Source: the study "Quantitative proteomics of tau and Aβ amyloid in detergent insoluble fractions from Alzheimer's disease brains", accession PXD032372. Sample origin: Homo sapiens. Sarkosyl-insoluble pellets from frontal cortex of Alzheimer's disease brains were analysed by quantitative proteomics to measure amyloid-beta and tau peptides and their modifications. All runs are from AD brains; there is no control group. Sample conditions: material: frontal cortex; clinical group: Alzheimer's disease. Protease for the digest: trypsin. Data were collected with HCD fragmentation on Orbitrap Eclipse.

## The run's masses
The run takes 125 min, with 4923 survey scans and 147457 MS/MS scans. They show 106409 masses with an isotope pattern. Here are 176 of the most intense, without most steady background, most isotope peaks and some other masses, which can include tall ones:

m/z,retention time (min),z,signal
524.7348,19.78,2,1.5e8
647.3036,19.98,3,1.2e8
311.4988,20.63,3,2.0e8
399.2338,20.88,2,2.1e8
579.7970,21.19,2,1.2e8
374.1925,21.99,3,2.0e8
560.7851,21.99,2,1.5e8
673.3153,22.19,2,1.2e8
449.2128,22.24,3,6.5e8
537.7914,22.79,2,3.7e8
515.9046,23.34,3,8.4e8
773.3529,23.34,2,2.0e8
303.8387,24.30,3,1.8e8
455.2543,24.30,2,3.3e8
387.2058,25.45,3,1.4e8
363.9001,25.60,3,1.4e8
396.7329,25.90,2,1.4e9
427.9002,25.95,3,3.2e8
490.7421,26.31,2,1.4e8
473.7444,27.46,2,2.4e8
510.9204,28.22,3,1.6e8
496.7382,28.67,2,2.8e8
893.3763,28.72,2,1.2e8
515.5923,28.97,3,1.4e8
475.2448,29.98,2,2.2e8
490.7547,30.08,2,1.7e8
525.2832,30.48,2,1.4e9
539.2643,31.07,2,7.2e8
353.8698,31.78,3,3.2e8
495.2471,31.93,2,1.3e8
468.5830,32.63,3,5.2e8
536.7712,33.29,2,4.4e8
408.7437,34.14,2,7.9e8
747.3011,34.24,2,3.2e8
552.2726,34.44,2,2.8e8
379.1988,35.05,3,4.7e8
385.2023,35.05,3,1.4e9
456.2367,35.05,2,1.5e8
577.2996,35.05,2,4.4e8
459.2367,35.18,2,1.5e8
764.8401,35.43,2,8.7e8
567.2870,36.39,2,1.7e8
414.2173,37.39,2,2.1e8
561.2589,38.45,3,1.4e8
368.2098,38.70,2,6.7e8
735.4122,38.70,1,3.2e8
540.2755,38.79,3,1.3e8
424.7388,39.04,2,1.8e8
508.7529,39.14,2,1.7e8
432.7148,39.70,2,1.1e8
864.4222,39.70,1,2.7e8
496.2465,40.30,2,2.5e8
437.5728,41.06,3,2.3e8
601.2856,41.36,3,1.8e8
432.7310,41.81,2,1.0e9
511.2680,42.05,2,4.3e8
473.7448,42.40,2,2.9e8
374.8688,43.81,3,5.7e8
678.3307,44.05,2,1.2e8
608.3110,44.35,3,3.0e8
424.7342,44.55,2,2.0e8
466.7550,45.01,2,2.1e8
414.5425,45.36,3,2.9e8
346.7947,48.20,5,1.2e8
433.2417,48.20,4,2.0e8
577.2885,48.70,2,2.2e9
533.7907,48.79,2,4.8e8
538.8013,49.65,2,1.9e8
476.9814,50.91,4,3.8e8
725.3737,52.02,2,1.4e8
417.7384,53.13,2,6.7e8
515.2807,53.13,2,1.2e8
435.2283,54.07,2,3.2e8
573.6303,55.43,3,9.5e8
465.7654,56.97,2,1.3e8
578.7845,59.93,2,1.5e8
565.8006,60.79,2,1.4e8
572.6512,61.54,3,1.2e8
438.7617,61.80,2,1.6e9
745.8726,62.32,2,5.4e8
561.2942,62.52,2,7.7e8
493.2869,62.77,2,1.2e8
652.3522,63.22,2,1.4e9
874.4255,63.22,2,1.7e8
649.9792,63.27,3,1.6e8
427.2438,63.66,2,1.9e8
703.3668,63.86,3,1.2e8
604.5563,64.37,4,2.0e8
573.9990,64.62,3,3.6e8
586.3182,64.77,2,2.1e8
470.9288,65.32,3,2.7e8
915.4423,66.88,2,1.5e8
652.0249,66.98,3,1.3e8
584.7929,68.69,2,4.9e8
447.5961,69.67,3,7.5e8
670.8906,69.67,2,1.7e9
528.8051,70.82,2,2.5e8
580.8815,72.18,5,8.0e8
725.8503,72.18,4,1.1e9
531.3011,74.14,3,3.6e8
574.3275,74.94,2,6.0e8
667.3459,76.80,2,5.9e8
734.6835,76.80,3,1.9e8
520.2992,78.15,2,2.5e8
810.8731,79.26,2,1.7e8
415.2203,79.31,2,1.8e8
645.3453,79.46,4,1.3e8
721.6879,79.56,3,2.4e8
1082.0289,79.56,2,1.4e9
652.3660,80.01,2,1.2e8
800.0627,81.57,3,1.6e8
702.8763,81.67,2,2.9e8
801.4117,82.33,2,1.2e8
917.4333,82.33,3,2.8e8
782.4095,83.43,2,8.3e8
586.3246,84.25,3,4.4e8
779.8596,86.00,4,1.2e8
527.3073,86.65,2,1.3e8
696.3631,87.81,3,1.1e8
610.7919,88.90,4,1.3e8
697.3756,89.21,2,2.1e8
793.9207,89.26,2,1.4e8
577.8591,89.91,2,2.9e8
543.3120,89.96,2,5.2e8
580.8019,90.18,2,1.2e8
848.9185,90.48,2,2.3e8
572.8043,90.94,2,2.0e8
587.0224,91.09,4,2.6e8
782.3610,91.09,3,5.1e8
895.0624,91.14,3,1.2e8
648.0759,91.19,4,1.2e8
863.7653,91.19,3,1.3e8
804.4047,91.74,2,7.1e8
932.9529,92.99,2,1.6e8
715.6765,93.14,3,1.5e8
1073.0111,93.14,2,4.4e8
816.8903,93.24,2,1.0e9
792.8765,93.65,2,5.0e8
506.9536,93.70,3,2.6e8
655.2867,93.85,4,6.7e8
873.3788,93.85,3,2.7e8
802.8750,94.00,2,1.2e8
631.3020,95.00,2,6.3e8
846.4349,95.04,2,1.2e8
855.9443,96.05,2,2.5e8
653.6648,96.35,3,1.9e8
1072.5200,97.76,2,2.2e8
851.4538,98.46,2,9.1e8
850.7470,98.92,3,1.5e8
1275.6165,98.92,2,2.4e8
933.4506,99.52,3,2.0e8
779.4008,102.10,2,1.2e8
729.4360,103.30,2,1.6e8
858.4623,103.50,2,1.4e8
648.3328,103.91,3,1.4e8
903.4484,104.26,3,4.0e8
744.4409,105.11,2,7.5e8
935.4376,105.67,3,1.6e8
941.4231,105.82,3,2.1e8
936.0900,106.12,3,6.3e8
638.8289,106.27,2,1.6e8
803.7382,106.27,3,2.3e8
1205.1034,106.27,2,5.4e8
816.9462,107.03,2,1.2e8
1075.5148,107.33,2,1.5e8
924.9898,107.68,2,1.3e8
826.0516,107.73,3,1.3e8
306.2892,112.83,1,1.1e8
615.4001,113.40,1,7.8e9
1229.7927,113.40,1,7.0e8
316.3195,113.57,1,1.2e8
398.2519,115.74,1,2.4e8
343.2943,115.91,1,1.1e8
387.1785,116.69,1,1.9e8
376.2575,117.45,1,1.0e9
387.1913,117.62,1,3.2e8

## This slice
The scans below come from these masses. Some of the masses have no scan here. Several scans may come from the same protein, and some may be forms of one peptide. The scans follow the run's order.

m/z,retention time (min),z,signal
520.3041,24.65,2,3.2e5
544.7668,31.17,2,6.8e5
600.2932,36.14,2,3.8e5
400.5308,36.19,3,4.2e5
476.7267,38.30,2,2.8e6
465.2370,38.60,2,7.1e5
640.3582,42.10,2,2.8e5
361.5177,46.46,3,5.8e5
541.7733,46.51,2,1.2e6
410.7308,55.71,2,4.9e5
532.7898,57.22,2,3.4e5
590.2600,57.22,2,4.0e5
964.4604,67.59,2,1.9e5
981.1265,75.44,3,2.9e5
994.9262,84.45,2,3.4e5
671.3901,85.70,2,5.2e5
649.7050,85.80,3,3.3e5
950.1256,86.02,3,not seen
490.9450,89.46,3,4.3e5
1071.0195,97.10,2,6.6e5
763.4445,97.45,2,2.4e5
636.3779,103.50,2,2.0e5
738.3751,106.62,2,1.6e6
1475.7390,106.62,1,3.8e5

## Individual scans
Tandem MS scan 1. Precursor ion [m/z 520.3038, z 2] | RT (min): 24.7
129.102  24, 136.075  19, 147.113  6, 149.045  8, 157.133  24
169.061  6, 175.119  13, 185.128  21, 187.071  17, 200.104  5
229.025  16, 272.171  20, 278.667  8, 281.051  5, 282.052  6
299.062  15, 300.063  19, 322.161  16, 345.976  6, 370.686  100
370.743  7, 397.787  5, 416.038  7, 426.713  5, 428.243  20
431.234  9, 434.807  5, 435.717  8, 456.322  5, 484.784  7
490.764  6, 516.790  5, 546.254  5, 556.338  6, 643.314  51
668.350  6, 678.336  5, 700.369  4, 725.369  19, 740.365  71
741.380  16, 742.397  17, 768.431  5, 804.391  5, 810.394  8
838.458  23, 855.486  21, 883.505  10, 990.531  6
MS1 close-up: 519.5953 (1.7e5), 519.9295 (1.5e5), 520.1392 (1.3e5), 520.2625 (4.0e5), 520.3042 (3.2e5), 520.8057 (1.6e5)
Fragment assignments: 157.133 -> a2+; 175.119 -> y1+; 185.128 -> b2+; 272.171 -> y2+; 278.667 -> y4++; 428.243 -> y7++; 484.784 -> y8++; 556.338 -> y4+; 668.350 -> y5-NH3+; 725.369 -> y6-NH3+; 742.397 -> y6+; 768.431 -> b7+; 838.458 -> y7-NH3+; 855.486 -> y7+
Possible identities: {"AILGEQRPR": 0.99}
Source protein: Ribosome quality control complex subunit TCF25 (TCF25, Q9BQ70)

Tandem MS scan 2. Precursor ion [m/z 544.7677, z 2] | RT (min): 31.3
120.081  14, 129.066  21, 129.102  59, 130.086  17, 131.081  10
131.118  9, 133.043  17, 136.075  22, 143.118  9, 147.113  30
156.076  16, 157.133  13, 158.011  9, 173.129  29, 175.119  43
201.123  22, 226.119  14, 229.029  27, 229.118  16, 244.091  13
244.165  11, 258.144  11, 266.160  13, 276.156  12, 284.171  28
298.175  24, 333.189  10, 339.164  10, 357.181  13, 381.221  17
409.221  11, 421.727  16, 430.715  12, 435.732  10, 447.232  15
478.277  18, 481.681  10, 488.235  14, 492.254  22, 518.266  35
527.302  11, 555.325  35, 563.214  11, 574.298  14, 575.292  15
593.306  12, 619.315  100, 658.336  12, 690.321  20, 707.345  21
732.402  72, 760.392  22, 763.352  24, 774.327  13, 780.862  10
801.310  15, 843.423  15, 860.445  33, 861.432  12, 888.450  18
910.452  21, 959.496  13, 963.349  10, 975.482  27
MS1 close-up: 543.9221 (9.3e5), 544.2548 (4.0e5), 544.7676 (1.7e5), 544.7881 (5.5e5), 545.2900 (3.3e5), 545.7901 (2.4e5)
Fragment assignments: none made
Possible identities: unknown
Seems to contain ions of: LDQLTANSAR (2+, m/z 544.79): 175.119 -> y1+; 229.118 -> b2+; 333.189 -> y3+; 447.232 -> y4+; 518.266 -> y5+; 619.315 -> y6+; 732.402 -> y7+; 843.423 -> b8+; 975.482 -> y9+

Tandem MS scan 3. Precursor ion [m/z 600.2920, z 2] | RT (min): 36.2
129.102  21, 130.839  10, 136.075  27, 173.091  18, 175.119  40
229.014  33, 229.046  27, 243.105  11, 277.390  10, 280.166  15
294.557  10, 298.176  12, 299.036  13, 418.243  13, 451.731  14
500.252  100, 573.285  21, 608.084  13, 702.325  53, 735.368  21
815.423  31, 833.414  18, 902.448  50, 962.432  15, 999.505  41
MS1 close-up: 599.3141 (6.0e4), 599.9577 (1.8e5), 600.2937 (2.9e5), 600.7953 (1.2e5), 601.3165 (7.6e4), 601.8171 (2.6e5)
Fragment assignments: 173.091 -> a2+; 175.119 -> y1+; 280.166 -> internal PSI-H2O; 298.176 -> internal PSI; 451.731 -> y7++; 500.252 -> y8++; 573.285 -> y4+; 702.325 -> y5+; 815.423 -> y6+; 902.448 -> y7+; 999.505 -> y8+
Possible identities: {"EAPSIENHFR": 0.99}
Source protein: Mitochondrial protein C2orf69 (C2orf69, Q8N8R5)

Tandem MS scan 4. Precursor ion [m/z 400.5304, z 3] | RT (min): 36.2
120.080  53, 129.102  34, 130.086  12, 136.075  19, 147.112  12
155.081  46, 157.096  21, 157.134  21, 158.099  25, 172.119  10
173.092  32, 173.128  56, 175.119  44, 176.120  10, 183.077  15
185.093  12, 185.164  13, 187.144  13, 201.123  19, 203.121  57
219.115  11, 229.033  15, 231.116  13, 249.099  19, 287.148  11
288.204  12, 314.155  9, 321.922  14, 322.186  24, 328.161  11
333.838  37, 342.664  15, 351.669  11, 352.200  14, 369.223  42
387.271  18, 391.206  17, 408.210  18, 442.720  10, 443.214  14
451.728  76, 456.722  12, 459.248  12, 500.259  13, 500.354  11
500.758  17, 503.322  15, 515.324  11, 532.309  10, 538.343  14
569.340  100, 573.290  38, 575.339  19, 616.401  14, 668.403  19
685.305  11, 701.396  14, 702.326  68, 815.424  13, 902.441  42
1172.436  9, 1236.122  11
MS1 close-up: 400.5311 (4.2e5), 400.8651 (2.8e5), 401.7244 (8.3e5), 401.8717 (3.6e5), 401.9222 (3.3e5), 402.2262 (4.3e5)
Same neutral mass as scan 3, in a different charge state and at about the same time. Recurring here: scan 3's y1+, y4+, y5+, y6+, y7+, y7++ and y8++.
Fragment assignments: 120.080 -> imm F; 173.092 -> a2+; 175.119 -> y1+; 183.077 -> b2-H2O+; 287.148 -> y4++; 322.186 -> y2+; 333.838 -> y8+++; 342.664 -> y5-H2O++; 351.669 -> y5++; 408.210 -> y6++; 442.720 -> y7-H2O++; 443.214 -> y7-NH3++; 451.728 -> y7++; 459.248 -> y3+; 500.259 -> y8++; 573.290 -> y4+; 685.305 -> y5-NH3+; 702.326 -> y5+; 815.424 -> y6+; 902.441 -> y7+
Possible identities: {"EAPSIENHFR": 0.99}
Source protein: Mitochondrial protein C2orf69 (C2orf69, Q8N8R5)

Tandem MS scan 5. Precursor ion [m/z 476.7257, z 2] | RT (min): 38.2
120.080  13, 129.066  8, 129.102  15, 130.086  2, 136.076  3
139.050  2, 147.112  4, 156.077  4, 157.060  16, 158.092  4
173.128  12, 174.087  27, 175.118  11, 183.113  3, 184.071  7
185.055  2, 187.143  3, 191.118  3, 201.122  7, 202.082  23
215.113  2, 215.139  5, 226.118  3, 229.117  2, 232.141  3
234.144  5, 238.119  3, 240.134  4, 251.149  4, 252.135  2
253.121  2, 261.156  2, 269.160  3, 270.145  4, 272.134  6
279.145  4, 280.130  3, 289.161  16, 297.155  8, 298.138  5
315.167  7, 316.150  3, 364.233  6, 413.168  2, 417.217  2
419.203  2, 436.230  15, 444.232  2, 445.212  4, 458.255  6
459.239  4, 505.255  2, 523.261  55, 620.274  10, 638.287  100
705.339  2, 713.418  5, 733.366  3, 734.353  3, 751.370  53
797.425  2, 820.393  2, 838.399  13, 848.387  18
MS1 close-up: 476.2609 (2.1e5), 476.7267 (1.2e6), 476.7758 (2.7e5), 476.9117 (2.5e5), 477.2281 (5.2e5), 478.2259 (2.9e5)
Fragment assignments: 120.080 -> imm F; 158.092 -> y1-NH3+; 173.128 -> internal SL-CO; 174.087 -> a2+; 175.118 -> y1+; 183.113 -> internal SL-H2O; 184.071 -> b2-H2O+; 185.055 -> b2-NH3+; 201.122 -> internal SL; 202.082 -> b2+; 215.113 -> y2-NH3+; 229.117 -> internal LD; 232.141 -> y2+; 272.134 -> y3-NH3+; 289.161 -> y3+; 297.155 -> b3-H2O+; 298.138 -> b3-NH3+; 315.167 -> b3+; 316.150 -> internal SLD; 413.168 -> b4-NH3+; 419.203 -> y4-NH3+; 436.230 -> y4+; 505.255 -> y5-H2O+; 523.261 -> y5+; 620.274 -> y6-H2O+; 638.287 -> y6+; 733.366 -> y7-H2O+; 751.370 -> y7+; 820.393 -> y8-H2O+; 838.399 -> y8+
Possible identities: {"NSLDSFGGR": 0.99}
Source protein: DBIRD complex subunit ZNF326 (ZNF326, Q5BKZ1)

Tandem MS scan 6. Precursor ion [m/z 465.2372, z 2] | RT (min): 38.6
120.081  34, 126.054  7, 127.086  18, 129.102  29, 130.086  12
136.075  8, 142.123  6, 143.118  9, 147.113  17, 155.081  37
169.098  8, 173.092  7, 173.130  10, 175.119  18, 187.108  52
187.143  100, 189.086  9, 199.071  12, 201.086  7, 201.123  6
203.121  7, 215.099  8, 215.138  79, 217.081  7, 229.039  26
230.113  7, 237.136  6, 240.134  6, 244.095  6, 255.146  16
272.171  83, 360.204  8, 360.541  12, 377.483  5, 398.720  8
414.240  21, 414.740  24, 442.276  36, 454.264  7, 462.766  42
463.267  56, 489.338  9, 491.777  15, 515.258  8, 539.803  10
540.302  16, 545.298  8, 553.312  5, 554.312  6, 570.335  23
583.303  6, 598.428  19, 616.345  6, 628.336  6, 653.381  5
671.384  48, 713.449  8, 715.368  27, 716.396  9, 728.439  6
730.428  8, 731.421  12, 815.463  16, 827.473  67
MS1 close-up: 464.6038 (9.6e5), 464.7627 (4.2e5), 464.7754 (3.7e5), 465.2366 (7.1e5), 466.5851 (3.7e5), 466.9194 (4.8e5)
Fragment assignments: 175.119 -> y1+; 187.108 -> a2+; 215.099 -> b2+; 255.146 -> y2-NH3+; 272.171 -> y2+; 398.720 -> y7-H2O++; 515.258 -> y4+; 628.336 -> y5+; 715.368 -> y6+
Possible identities: {"DVSLQDPR": 0.95}
Source protein: Mitogen-activated protein kinase kinase kinase kinase 2 (MAP4K2, Q12851)

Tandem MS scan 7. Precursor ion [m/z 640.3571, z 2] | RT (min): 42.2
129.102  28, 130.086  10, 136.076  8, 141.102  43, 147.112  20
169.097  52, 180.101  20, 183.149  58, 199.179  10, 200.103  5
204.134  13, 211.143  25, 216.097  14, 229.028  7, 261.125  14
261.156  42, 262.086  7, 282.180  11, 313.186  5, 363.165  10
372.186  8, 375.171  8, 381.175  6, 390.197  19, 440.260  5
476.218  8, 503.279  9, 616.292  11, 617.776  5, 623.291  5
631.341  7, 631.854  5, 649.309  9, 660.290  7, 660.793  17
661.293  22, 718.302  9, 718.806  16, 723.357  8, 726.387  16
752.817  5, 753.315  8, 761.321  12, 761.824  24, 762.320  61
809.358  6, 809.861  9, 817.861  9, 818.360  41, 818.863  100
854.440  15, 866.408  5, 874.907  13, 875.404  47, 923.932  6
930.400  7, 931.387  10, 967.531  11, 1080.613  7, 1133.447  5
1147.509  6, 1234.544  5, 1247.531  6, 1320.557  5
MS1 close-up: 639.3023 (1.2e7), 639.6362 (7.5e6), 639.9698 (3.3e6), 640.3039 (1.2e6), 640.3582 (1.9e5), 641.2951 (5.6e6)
Fragment assignments: 200.103 -> b2+; 313.186 -> b3+; 440.260 -> y4+; 726.387 -> y7+; 854.440 -> y8+; 967.531 -> y9+; 1080.613 -> y10+
Possible identities: {"QALLQGTQPAPR": 0.90}
Source protein: Kinesin-like protein KIFC2 (KIFC2, Q96AC6)

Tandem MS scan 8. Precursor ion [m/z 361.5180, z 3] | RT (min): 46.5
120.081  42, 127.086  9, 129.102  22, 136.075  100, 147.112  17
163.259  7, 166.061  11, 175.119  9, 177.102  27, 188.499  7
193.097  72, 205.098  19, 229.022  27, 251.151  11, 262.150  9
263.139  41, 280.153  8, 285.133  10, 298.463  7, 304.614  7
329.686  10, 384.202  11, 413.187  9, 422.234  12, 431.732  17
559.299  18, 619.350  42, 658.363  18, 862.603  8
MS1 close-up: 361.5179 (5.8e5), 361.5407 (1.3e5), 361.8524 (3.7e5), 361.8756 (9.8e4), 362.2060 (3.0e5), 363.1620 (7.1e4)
Fragment assignments: 120.081 -> imm F; 129.102 -> y1-H2O+; 136.075 -> imm Y; 147.112 -> y1+; 177.102 -> internal GF-CO; 193.097 -> a2+; 205.098 -> internal GF; 280.153 -> y4++; 285.133 -> internal HF; 329.686 -> y5++; 384.202 -> internal FVH; 422.234 -> y3+; 431.732 -> y7++; 559.299 -> y4+; 658.363 -> y5+
Possible identities: {"GYGFVHFQK": 0.99}
Source protein: Polyadenylate-binding protein 1-like 2 (PABPC1L2A, Q5JQF8)

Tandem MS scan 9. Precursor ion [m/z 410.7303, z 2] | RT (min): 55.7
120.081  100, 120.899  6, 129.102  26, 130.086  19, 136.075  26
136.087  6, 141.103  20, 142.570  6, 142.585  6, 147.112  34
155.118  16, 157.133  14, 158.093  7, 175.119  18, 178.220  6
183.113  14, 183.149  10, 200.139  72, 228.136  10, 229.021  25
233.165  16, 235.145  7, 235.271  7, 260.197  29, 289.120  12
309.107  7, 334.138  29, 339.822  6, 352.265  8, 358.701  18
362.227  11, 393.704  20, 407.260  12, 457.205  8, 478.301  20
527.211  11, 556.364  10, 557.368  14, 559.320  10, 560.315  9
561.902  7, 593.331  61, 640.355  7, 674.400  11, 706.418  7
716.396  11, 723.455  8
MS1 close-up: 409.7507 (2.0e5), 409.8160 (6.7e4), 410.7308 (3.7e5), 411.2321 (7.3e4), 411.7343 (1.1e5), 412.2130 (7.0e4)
Fragment assignments: 120.081 -> imm F; 129.102 -> y1-H2O+; 130.086 -> y1-NH3+; 147.112 -> y1+; 200.139 -> a2+; 228.136 -> b2+; 260.197 -> y2+; 334.138 -> internal DAF; 407.260 -> y3+; 478.301 -> y4+; 593.331 -> y5+; 706.418 -> y6+
Possible identities: {"NIDAFIK": 0.95}
Source protein: Mitochondrial protein C2orf69 (C2orf69, Q8N8R5) (or a close relative)

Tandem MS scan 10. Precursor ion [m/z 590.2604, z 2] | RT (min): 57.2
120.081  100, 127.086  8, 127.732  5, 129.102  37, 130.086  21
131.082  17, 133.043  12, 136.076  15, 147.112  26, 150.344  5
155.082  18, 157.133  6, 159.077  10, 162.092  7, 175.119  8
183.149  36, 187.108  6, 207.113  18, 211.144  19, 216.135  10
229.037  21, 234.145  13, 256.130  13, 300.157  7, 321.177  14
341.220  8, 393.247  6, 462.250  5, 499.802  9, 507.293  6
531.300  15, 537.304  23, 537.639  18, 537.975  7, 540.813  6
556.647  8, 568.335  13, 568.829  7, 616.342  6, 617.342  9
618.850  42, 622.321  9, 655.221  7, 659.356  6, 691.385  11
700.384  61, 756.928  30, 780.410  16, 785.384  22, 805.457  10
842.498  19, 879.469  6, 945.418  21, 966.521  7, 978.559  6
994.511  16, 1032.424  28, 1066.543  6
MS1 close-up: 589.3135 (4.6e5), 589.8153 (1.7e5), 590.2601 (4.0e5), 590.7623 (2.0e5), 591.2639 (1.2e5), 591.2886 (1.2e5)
Fragment assignments: 120.081 -> imm F; 129.102 -> y1-H2O+; 130.086 -> y1-NH3+; 133.043 -> imm C(cam); 136.076 -> imm Y; 147.112 -> y1+; 207.113 -> a2+; 393.247 -> y3+; 507.293 -> y4+; 622.321 -> y5+; 655.221 -> b5-H2O+; 785.384 -> y6+; 945.418 -> y7+
Possible identities: {"FSC(+57.02)YDNFVK": 0.99}
Source protein: Mitochondrial protein C2orf69 (C2orf69, Q8N8R5)

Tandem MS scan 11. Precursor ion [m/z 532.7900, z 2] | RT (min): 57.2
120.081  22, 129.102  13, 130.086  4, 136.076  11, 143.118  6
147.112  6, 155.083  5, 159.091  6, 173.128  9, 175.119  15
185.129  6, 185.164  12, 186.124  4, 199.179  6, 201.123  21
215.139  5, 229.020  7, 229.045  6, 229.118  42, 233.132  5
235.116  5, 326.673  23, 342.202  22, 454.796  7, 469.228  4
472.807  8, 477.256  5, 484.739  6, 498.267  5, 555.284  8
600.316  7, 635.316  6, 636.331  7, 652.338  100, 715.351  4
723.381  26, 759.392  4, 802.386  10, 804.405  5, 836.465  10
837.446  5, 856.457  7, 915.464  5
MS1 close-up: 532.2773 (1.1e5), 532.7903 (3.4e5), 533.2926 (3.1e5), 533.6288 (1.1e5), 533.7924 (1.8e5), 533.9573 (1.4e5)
Fragment assignments: 155.083 -> internal PG; 175.119 -> y1+; 185.129 -> internal LA; 201.123 -> a2+; 229.118 -> b2+; 326.673 -> y6++; 342.202 -> b3+; 498.267 -> y4+; 555.284 -> y5+; 635.316 -> y6-NH3+; 652.338 -> y6+; 723.381 -> y7+; 836.465 -> y8+
Possible identities: {"DLLAPGPPER": 0.99}
Source protein: Kinesin-like protein KIFC2 (KIFC2, Q96AC6)

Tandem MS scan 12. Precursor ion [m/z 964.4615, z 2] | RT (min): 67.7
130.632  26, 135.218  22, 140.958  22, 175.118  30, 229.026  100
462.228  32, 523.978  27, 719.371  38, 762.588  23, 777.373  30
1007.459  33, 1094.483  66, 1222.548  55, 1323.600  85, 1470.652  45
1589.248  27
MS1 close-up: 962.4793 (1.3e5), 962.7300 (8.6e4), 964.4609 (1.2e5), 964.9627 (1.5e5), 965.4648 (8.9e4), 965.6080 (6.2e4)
Fragment assignments: 175.118 -> y1+; 462.228 -> y4+; 719.371 -> y7+; 1007.459 -> y9+; 1094.483 -> y10+; 1222.548 -> y11+; 1323.600 -> y12+; 1470.652 -> y13+
Possible identities: {"GLVSTFTQSC(+57.02)QGSLSEAR": 0.90}
Source protein: Kinesin-like protein KIFC2 (KIFC2, Q96AC6)

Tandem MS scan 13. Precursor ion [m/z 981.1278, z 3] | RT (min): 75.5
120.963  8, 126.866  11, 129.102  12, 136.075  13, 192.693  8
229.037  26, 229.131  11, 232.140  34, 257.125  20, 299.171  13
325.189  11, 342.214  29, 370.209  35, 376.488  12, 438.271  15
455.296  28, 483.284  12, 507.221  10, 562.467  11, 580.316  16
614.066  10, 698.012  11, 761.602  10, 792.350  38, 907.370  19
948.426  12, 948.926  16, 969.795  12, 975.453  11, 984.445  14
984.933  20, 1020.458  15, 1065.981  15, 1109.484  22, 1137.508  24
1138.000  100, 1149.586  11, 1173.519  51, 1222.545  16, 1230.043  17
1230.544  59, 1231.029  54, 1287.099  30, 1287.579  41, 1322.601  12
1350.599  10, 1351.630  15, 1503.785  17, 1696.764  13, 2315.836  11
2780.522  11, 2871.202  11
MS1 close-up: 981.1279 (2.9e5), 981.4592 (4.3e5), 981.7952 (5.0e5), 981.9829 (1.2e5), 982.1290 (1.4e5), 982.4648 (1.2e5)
Fragment assignments: 136.075 -> imm Y; 232.140 -> y2+; 257.125 -> internal GAGA; 299.171 -> b4+; 342.214 -> a5+; 370.209 -> b5+; 455.296 -> a6+; 483.284 -> b6+; 580.316 -> b7-NH3+; 792.350 -> y8+; 907.370 -> y9+; 948.426 -> y18++; 948.926 -> y18++ isotope; 975.453 -> precursor-NH3+++; 1020.458 -> y10+; 1137.508 -> y22++; 1230.043 -> y24++; 1350.599 -> y13+
Possible identities: {"LGAGALNAGSYASLEDTSDKLDGTASEDGR": 0.90}
Source protein: CLIP-associating protein 2 (CLASP2, O75122)

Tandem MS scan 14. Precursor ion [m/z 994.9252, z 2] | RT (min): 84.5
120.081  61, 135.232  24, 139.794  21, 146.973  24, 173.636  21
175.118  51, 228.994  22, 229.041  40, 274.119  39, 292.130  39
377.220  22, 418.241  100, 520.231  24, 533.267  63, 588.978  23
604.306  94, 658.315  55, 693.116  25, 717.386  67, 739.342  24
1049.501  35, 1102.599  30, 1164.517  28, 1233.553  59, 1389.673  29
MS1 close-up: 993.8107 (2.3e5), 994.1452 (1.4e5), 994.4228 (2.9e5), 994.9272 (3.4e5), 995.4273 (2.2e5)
Fragment assignments: none made
Possible identities: unknown

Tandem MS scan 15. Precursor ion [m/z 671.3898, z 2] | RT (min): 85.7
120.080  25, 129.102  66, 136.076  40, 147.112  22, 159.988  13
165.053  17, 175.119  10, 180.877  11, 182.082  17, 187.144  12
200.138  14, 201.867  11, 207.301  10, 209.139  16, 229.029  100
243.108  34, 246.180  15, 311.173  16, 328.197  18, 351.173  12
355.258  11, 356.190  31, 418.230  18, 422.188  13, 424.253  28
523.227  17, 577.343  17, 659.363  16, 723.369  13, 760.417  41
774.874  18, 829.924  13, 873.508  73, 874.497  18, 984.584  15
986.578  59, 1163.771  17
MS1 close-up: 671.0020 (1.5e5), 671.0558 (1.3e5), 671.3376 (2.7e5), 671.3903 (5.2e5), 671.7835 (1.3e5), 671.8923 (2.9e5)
Fragment assignments: 129.102 -> y1-H2O+; 147.112 -> y1+; 243.108 -> b3+; 246.180 -> y2+; 328.197 -> a4+; 356.190 -> b4+; 418.230 -> y4+; 659.363 -> y6+; 760.417 -> y7+; 873.508 -> y8+; 986.578 -> y9+
Possible identities: {"GANLLLTLQGDVK": 0.99}
Source protein: Mitogen-activated protein kinase kinase kinase kinase 2 (MAP4K2, Q12851)

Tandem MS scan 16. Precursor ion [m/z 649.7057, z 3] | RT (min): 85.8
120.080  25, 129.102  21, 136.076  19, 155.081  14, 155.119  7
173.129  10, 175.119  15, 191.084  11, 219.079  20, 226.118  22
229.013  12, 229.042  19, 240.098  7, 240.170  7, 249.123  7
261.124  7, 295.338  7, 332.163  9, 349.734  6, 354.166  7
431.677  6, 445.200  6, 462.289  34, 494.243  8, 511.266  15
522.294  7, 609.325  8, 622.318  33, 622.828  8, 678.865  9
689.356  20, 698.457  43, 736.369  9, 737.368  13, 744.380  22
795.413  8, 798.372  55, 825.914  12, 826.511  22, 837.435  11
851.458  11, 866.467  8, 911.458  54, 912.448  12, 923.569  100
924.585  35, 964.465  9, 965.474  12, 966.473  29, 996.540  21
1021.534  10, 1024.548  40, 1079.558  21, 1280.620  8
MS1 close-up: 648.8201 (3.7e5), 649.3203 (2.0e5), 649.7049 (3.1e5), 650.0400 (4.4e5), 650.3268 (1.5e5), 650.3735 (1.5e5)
Fragment assignments: 175.119 -> y1+; 226.118 -> internal PGA; 349.734 -> y6++; 462.289 -> y9++; 698.457 -> y6+; 798.372 -> b8+; 826.511 -> y8+; 911.458 -> b9+; 923.569 -> y9+; 1024.548 -> b10+
Possible identities: {"SPRPTGSDLLPGAPILSLR": 0.90}
Source protein: Serine/threonine-protein kinase 11-interacting protein (STK11IP, Q8N1F8)

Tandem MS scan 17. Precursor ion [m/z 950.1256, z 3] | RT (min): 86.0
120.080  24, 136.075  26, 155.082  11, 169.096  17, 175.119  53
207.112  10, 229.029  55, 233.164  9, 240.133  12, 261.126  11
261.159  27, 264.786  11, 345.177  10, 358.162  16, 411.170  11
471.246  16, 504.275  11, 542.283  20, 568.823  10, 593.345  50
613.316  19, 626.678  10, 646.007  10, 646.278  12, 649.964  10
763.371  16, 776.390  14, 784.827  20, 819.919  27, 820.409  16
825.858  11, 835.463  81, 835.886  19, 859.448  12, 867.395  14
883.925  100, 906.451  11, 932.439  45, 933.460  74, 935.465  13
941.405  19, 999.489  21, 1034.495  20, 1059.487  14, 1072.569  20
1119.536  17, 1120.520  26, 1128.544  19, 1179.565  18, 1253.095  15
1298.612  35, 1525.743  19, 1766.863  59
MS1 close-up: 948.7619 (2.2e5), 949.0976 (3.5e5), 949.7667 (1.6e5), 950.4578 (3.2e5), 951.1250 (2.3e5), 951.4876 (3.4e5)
Fragment assignments: 120.080 -> imm F; 169.096 -> b2-H2O+; 175.119 -> y1+; 240.133 -> b3-H2O+; 345.177 -> b4+; 358.162 -> internal IDE; 763.371 -> b8-H2O+; 859.448 -> y7+; 883.925 -> y16++; 933.460 -> y17++; 1034.495 -> y19++; 1072.569 -> y10+; 1119.536 -> y21-H2O++; 1128.544 -> y21++; 1179.565 -> b12+; 1766.863 -> y16+
Possible identities: {"VSASFTSTAMVPETTHEAAAIDEDVLR": 0.90}
Source protein: RING-type E3 ubiquitin-protein ligase PPIL2 (PPIL2, Q13356)

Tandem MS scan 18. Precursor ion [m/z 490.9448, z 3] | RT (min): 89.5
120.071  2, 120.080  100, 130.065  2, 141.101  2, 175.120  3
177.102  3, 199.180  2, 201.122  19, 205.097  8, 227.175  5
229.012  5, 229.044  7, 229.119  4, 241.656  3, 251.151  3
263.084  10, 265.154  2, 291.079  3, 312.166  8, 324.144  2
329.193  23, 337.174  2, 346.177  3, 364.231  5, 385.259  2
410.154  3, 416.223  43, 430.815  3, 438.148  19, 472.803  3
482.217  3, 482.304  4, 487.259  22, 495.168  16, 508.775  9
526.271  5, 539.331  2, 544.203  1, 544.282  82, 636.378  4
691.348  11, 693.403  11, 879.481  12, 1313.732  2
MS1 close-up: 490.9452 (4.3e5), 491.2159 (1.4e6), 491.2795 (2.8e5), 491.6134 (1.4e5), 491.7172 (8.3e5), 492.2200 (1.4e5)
Fragment assignments: 175.120 -> y1+; 201.122 -> a2+; 229.119 -> b2+; 241.656 -> y4++; 385.259 -> y3+; 482.304 -> y4+; 508.775 -> y9++; 539.331 -> y5+; 636.378 -> y6+; 693.403 -> y7+; 879.481 -> y8+
Possible identities: {"DLLLHWGPGPPIR": 0.99}
Source protein: Kinesin-like protein KIFC2 (KIFC2, Q96AC6)

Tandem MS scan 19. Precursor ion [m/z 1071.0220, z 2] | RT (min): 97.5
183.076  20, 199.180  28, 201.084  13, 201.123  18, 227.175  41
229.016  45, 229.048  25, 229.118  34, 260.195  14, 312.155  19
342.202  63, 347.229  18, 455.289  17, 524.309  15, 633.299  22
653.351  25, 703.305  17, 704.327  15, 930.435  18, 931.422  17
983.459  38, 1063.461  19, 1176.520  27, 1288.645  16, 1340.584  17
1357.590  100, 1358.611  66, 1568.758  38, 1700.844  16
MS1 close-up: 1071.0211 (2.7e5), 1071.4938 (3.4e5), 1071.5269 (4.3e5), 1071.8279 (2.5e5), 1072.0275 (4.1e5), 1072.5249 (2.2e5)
Fragment assignments: 199.180 -> internal II-CO; 201.123 -> a2+; 227.175 -> internal II; 229.118 -> b2+; 342.202 -> b3+; 455.289 -> b4+; 633.299 -> y5+; 653.351 -> b6-H2O+; 704.327 -> y6+; 930.435 -> y8+; 1340.584 -> y12-NH3+; 1357.590 -> y12+
Possible identities: {"DIILESIPTDNPEAHSNLY": 0.90}
Source protein: Mitogen-activated protein kinase kinase kinase kinase 2 (MAP4K2, Q12851)

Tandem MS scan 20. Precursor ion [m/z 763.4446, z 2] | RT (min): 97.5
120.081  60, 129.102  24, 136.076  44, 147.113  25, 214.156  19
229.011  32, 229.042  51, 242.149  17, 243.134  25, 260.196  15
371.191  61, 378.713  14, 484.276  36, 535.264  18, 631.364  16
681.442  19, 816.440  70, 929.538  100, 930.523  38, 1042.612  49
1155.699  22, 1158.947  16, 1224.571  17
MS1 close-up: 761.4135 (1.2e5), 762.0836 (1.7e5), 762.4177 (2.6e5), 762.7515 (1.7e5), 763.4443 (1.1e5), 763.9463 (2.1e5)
Fragment assignments: 129.102 -> y1-H2O+; 147.113 -> y1+; 214.156 -> internal QL-CO; 242.149 -> internal QL; 243.134 -> b2+; 260.196 -> y2+; 371.191 -> b3+; 484.276 -> b4+; 631.364 -> y5+; 816.440 -> y7+; 929.538 -> y8+; 1042.612 -> y9+; 1155.699 -> y10+
Possible identities: {"LEQLILGQLEELK": 0.99}
Source protein: Kinesin-like protein KIFC2 (KIFC2, Q96AC6)

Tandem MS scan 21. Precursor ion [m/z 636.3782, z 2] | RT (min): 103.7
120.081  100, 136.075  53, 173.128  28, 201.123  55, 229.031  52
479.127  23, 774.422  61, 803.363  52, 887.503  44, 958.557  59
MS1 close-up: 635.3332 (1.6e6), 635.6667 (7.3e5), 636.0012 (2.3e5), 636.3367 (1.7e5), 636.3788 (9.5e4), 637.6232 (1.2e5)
Fragment assignments: 173.128 -> a2+; 201.123 -> b2+; 774.422 -> y8+; 887.503 -> y9+; 958.557 -> y10+
Possible identities: {"SLLALGGVMAALR": 0.90}
Source protein: Kinesin-like protein KIFC2 (KIFC2, Q96AC6)

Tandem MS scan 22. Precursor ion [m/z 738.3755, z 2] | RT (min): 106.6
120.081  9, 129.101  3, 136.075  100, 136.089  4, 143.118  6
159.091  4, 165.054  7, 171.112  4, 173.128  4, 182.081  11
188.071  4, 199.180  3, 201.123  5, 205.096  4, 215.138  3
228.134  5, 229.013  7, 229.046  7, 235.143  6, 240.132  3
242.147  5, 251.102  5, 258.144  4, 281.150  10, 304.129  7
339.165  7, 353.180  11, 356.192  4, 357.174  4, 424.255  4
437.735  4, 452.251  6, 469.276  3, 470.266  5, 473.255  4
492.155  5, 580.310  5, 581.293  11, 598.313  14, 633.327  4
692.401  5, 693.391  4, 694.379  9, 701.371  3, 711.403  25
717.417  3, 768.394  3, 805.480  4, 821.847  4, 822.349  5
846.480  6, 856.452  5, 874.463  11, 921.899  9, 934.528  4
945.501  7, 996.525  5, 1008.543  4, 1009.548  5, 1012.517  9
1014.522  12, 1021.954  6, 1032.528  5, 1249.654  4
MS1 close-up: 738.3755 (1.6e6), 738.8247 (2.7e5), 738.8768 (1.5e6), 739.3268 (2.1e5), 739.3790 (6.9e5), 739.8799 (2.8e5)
Fragment assignments: 120.081 -> imm F; 159.091 -> imm W; 692.401 -> y6+; 805.480 -> y7+; 934.528 -> y8+; 1249.654 -> y10+
Possible identities: {"EPWEELFSIGLR": 0.90}
Source protein: Serine/threonine-protein kinase 11-interacting protein (STK11IP, Q8N1F8)

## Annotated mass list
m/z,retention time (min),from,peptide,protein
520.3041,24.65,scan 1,AILGEQRPR,TCF25
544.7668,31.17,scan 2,no label,-
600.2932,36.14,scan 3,EAPSIENHFR,C2orf69
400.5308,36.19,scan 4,EAPSIENHFR,C2orf69
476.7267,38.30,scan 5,NSLDSFGGR,ZNF326
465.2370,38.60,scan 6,DVSLQDPR,MAP4K2
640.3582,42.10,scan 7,QALLQGTQPAPR,KIFC2
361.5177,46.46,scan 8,GYGFVHFQK,PABPC1L2A
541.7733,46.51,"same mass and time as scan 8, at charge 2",GYGFVHFQK,PABPC1L2A
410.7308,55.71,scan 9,NIDAFIK,C2orf69 (or a close relative)
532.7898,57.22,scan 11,DLLAPGPPER,KIFC2
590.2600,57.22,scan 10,FSC(+57.02)YDNFVK,C2orf69
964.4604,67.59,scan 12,GLVSTFTQSC(+57.02)QGSLSEAR,KIFC2
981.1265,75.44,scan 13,LGAGALNAGSYASLEDTSDKLDGTASEDGR,CLASP2
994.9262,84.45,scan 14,no label,-
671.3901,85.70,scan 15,GANLLLTLQGDVK,MAP4K2
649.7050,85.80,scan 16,SPRPTGSDLLPGAPILSLR,STK11IP
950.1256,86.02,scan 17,VSASFTSTAMVPETTHEAAAIDEDVLR,PPIL2
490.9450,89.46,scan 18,DLLLHWGPGPPIR,KIFC2
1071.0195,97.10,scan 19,DIILESIPTDNPEAHSNLY,MAP4K2
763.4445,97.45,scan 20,LEQLILGQLEELK,KIFC2
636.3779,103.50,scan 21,SLLALGGVMAALR,KIFC2
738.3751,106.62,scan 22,EPWEELFSIGLR,STK11IP
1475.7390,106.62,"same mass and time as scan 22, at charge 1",EPWEELFSIGLR,STK11IP

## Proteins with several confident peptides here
- Scans 3, 4, 9 and 10: 3 peptides of Mitochondrial protein C2orf69 (C2orf69, Q8N8R5). These scans cover residues 160-168, 285-291 and 371-380 of its 385 residues. 1 of the peptides could also come from a close relative.
- Scans 6, 15 and 19: 3 peptides of Mitogen-activated protein kinase kinase kinase kinase 2 (MAP4K2, Q12851). These scans cover residues 6-13, 139-151 and 793-811 of its 820 residues.
- Scans 7, 11, 12, 18, 20 and 21: 6 peptides of Kinesin-like protein KIFC2 (KIFC2, Q96AC6). These scans cover residues 138-149, 198-210, 255-267, 352-369, 537-546 and 662-674 of its 838 residues.
- Scans 16 and 22: 2 peptides of Serine/threonine-protein kinase 11-interacting protein (STK11IP, Q8N1F8). These scans cover residues 599-617 and 1066-1077 of its 1088 residues.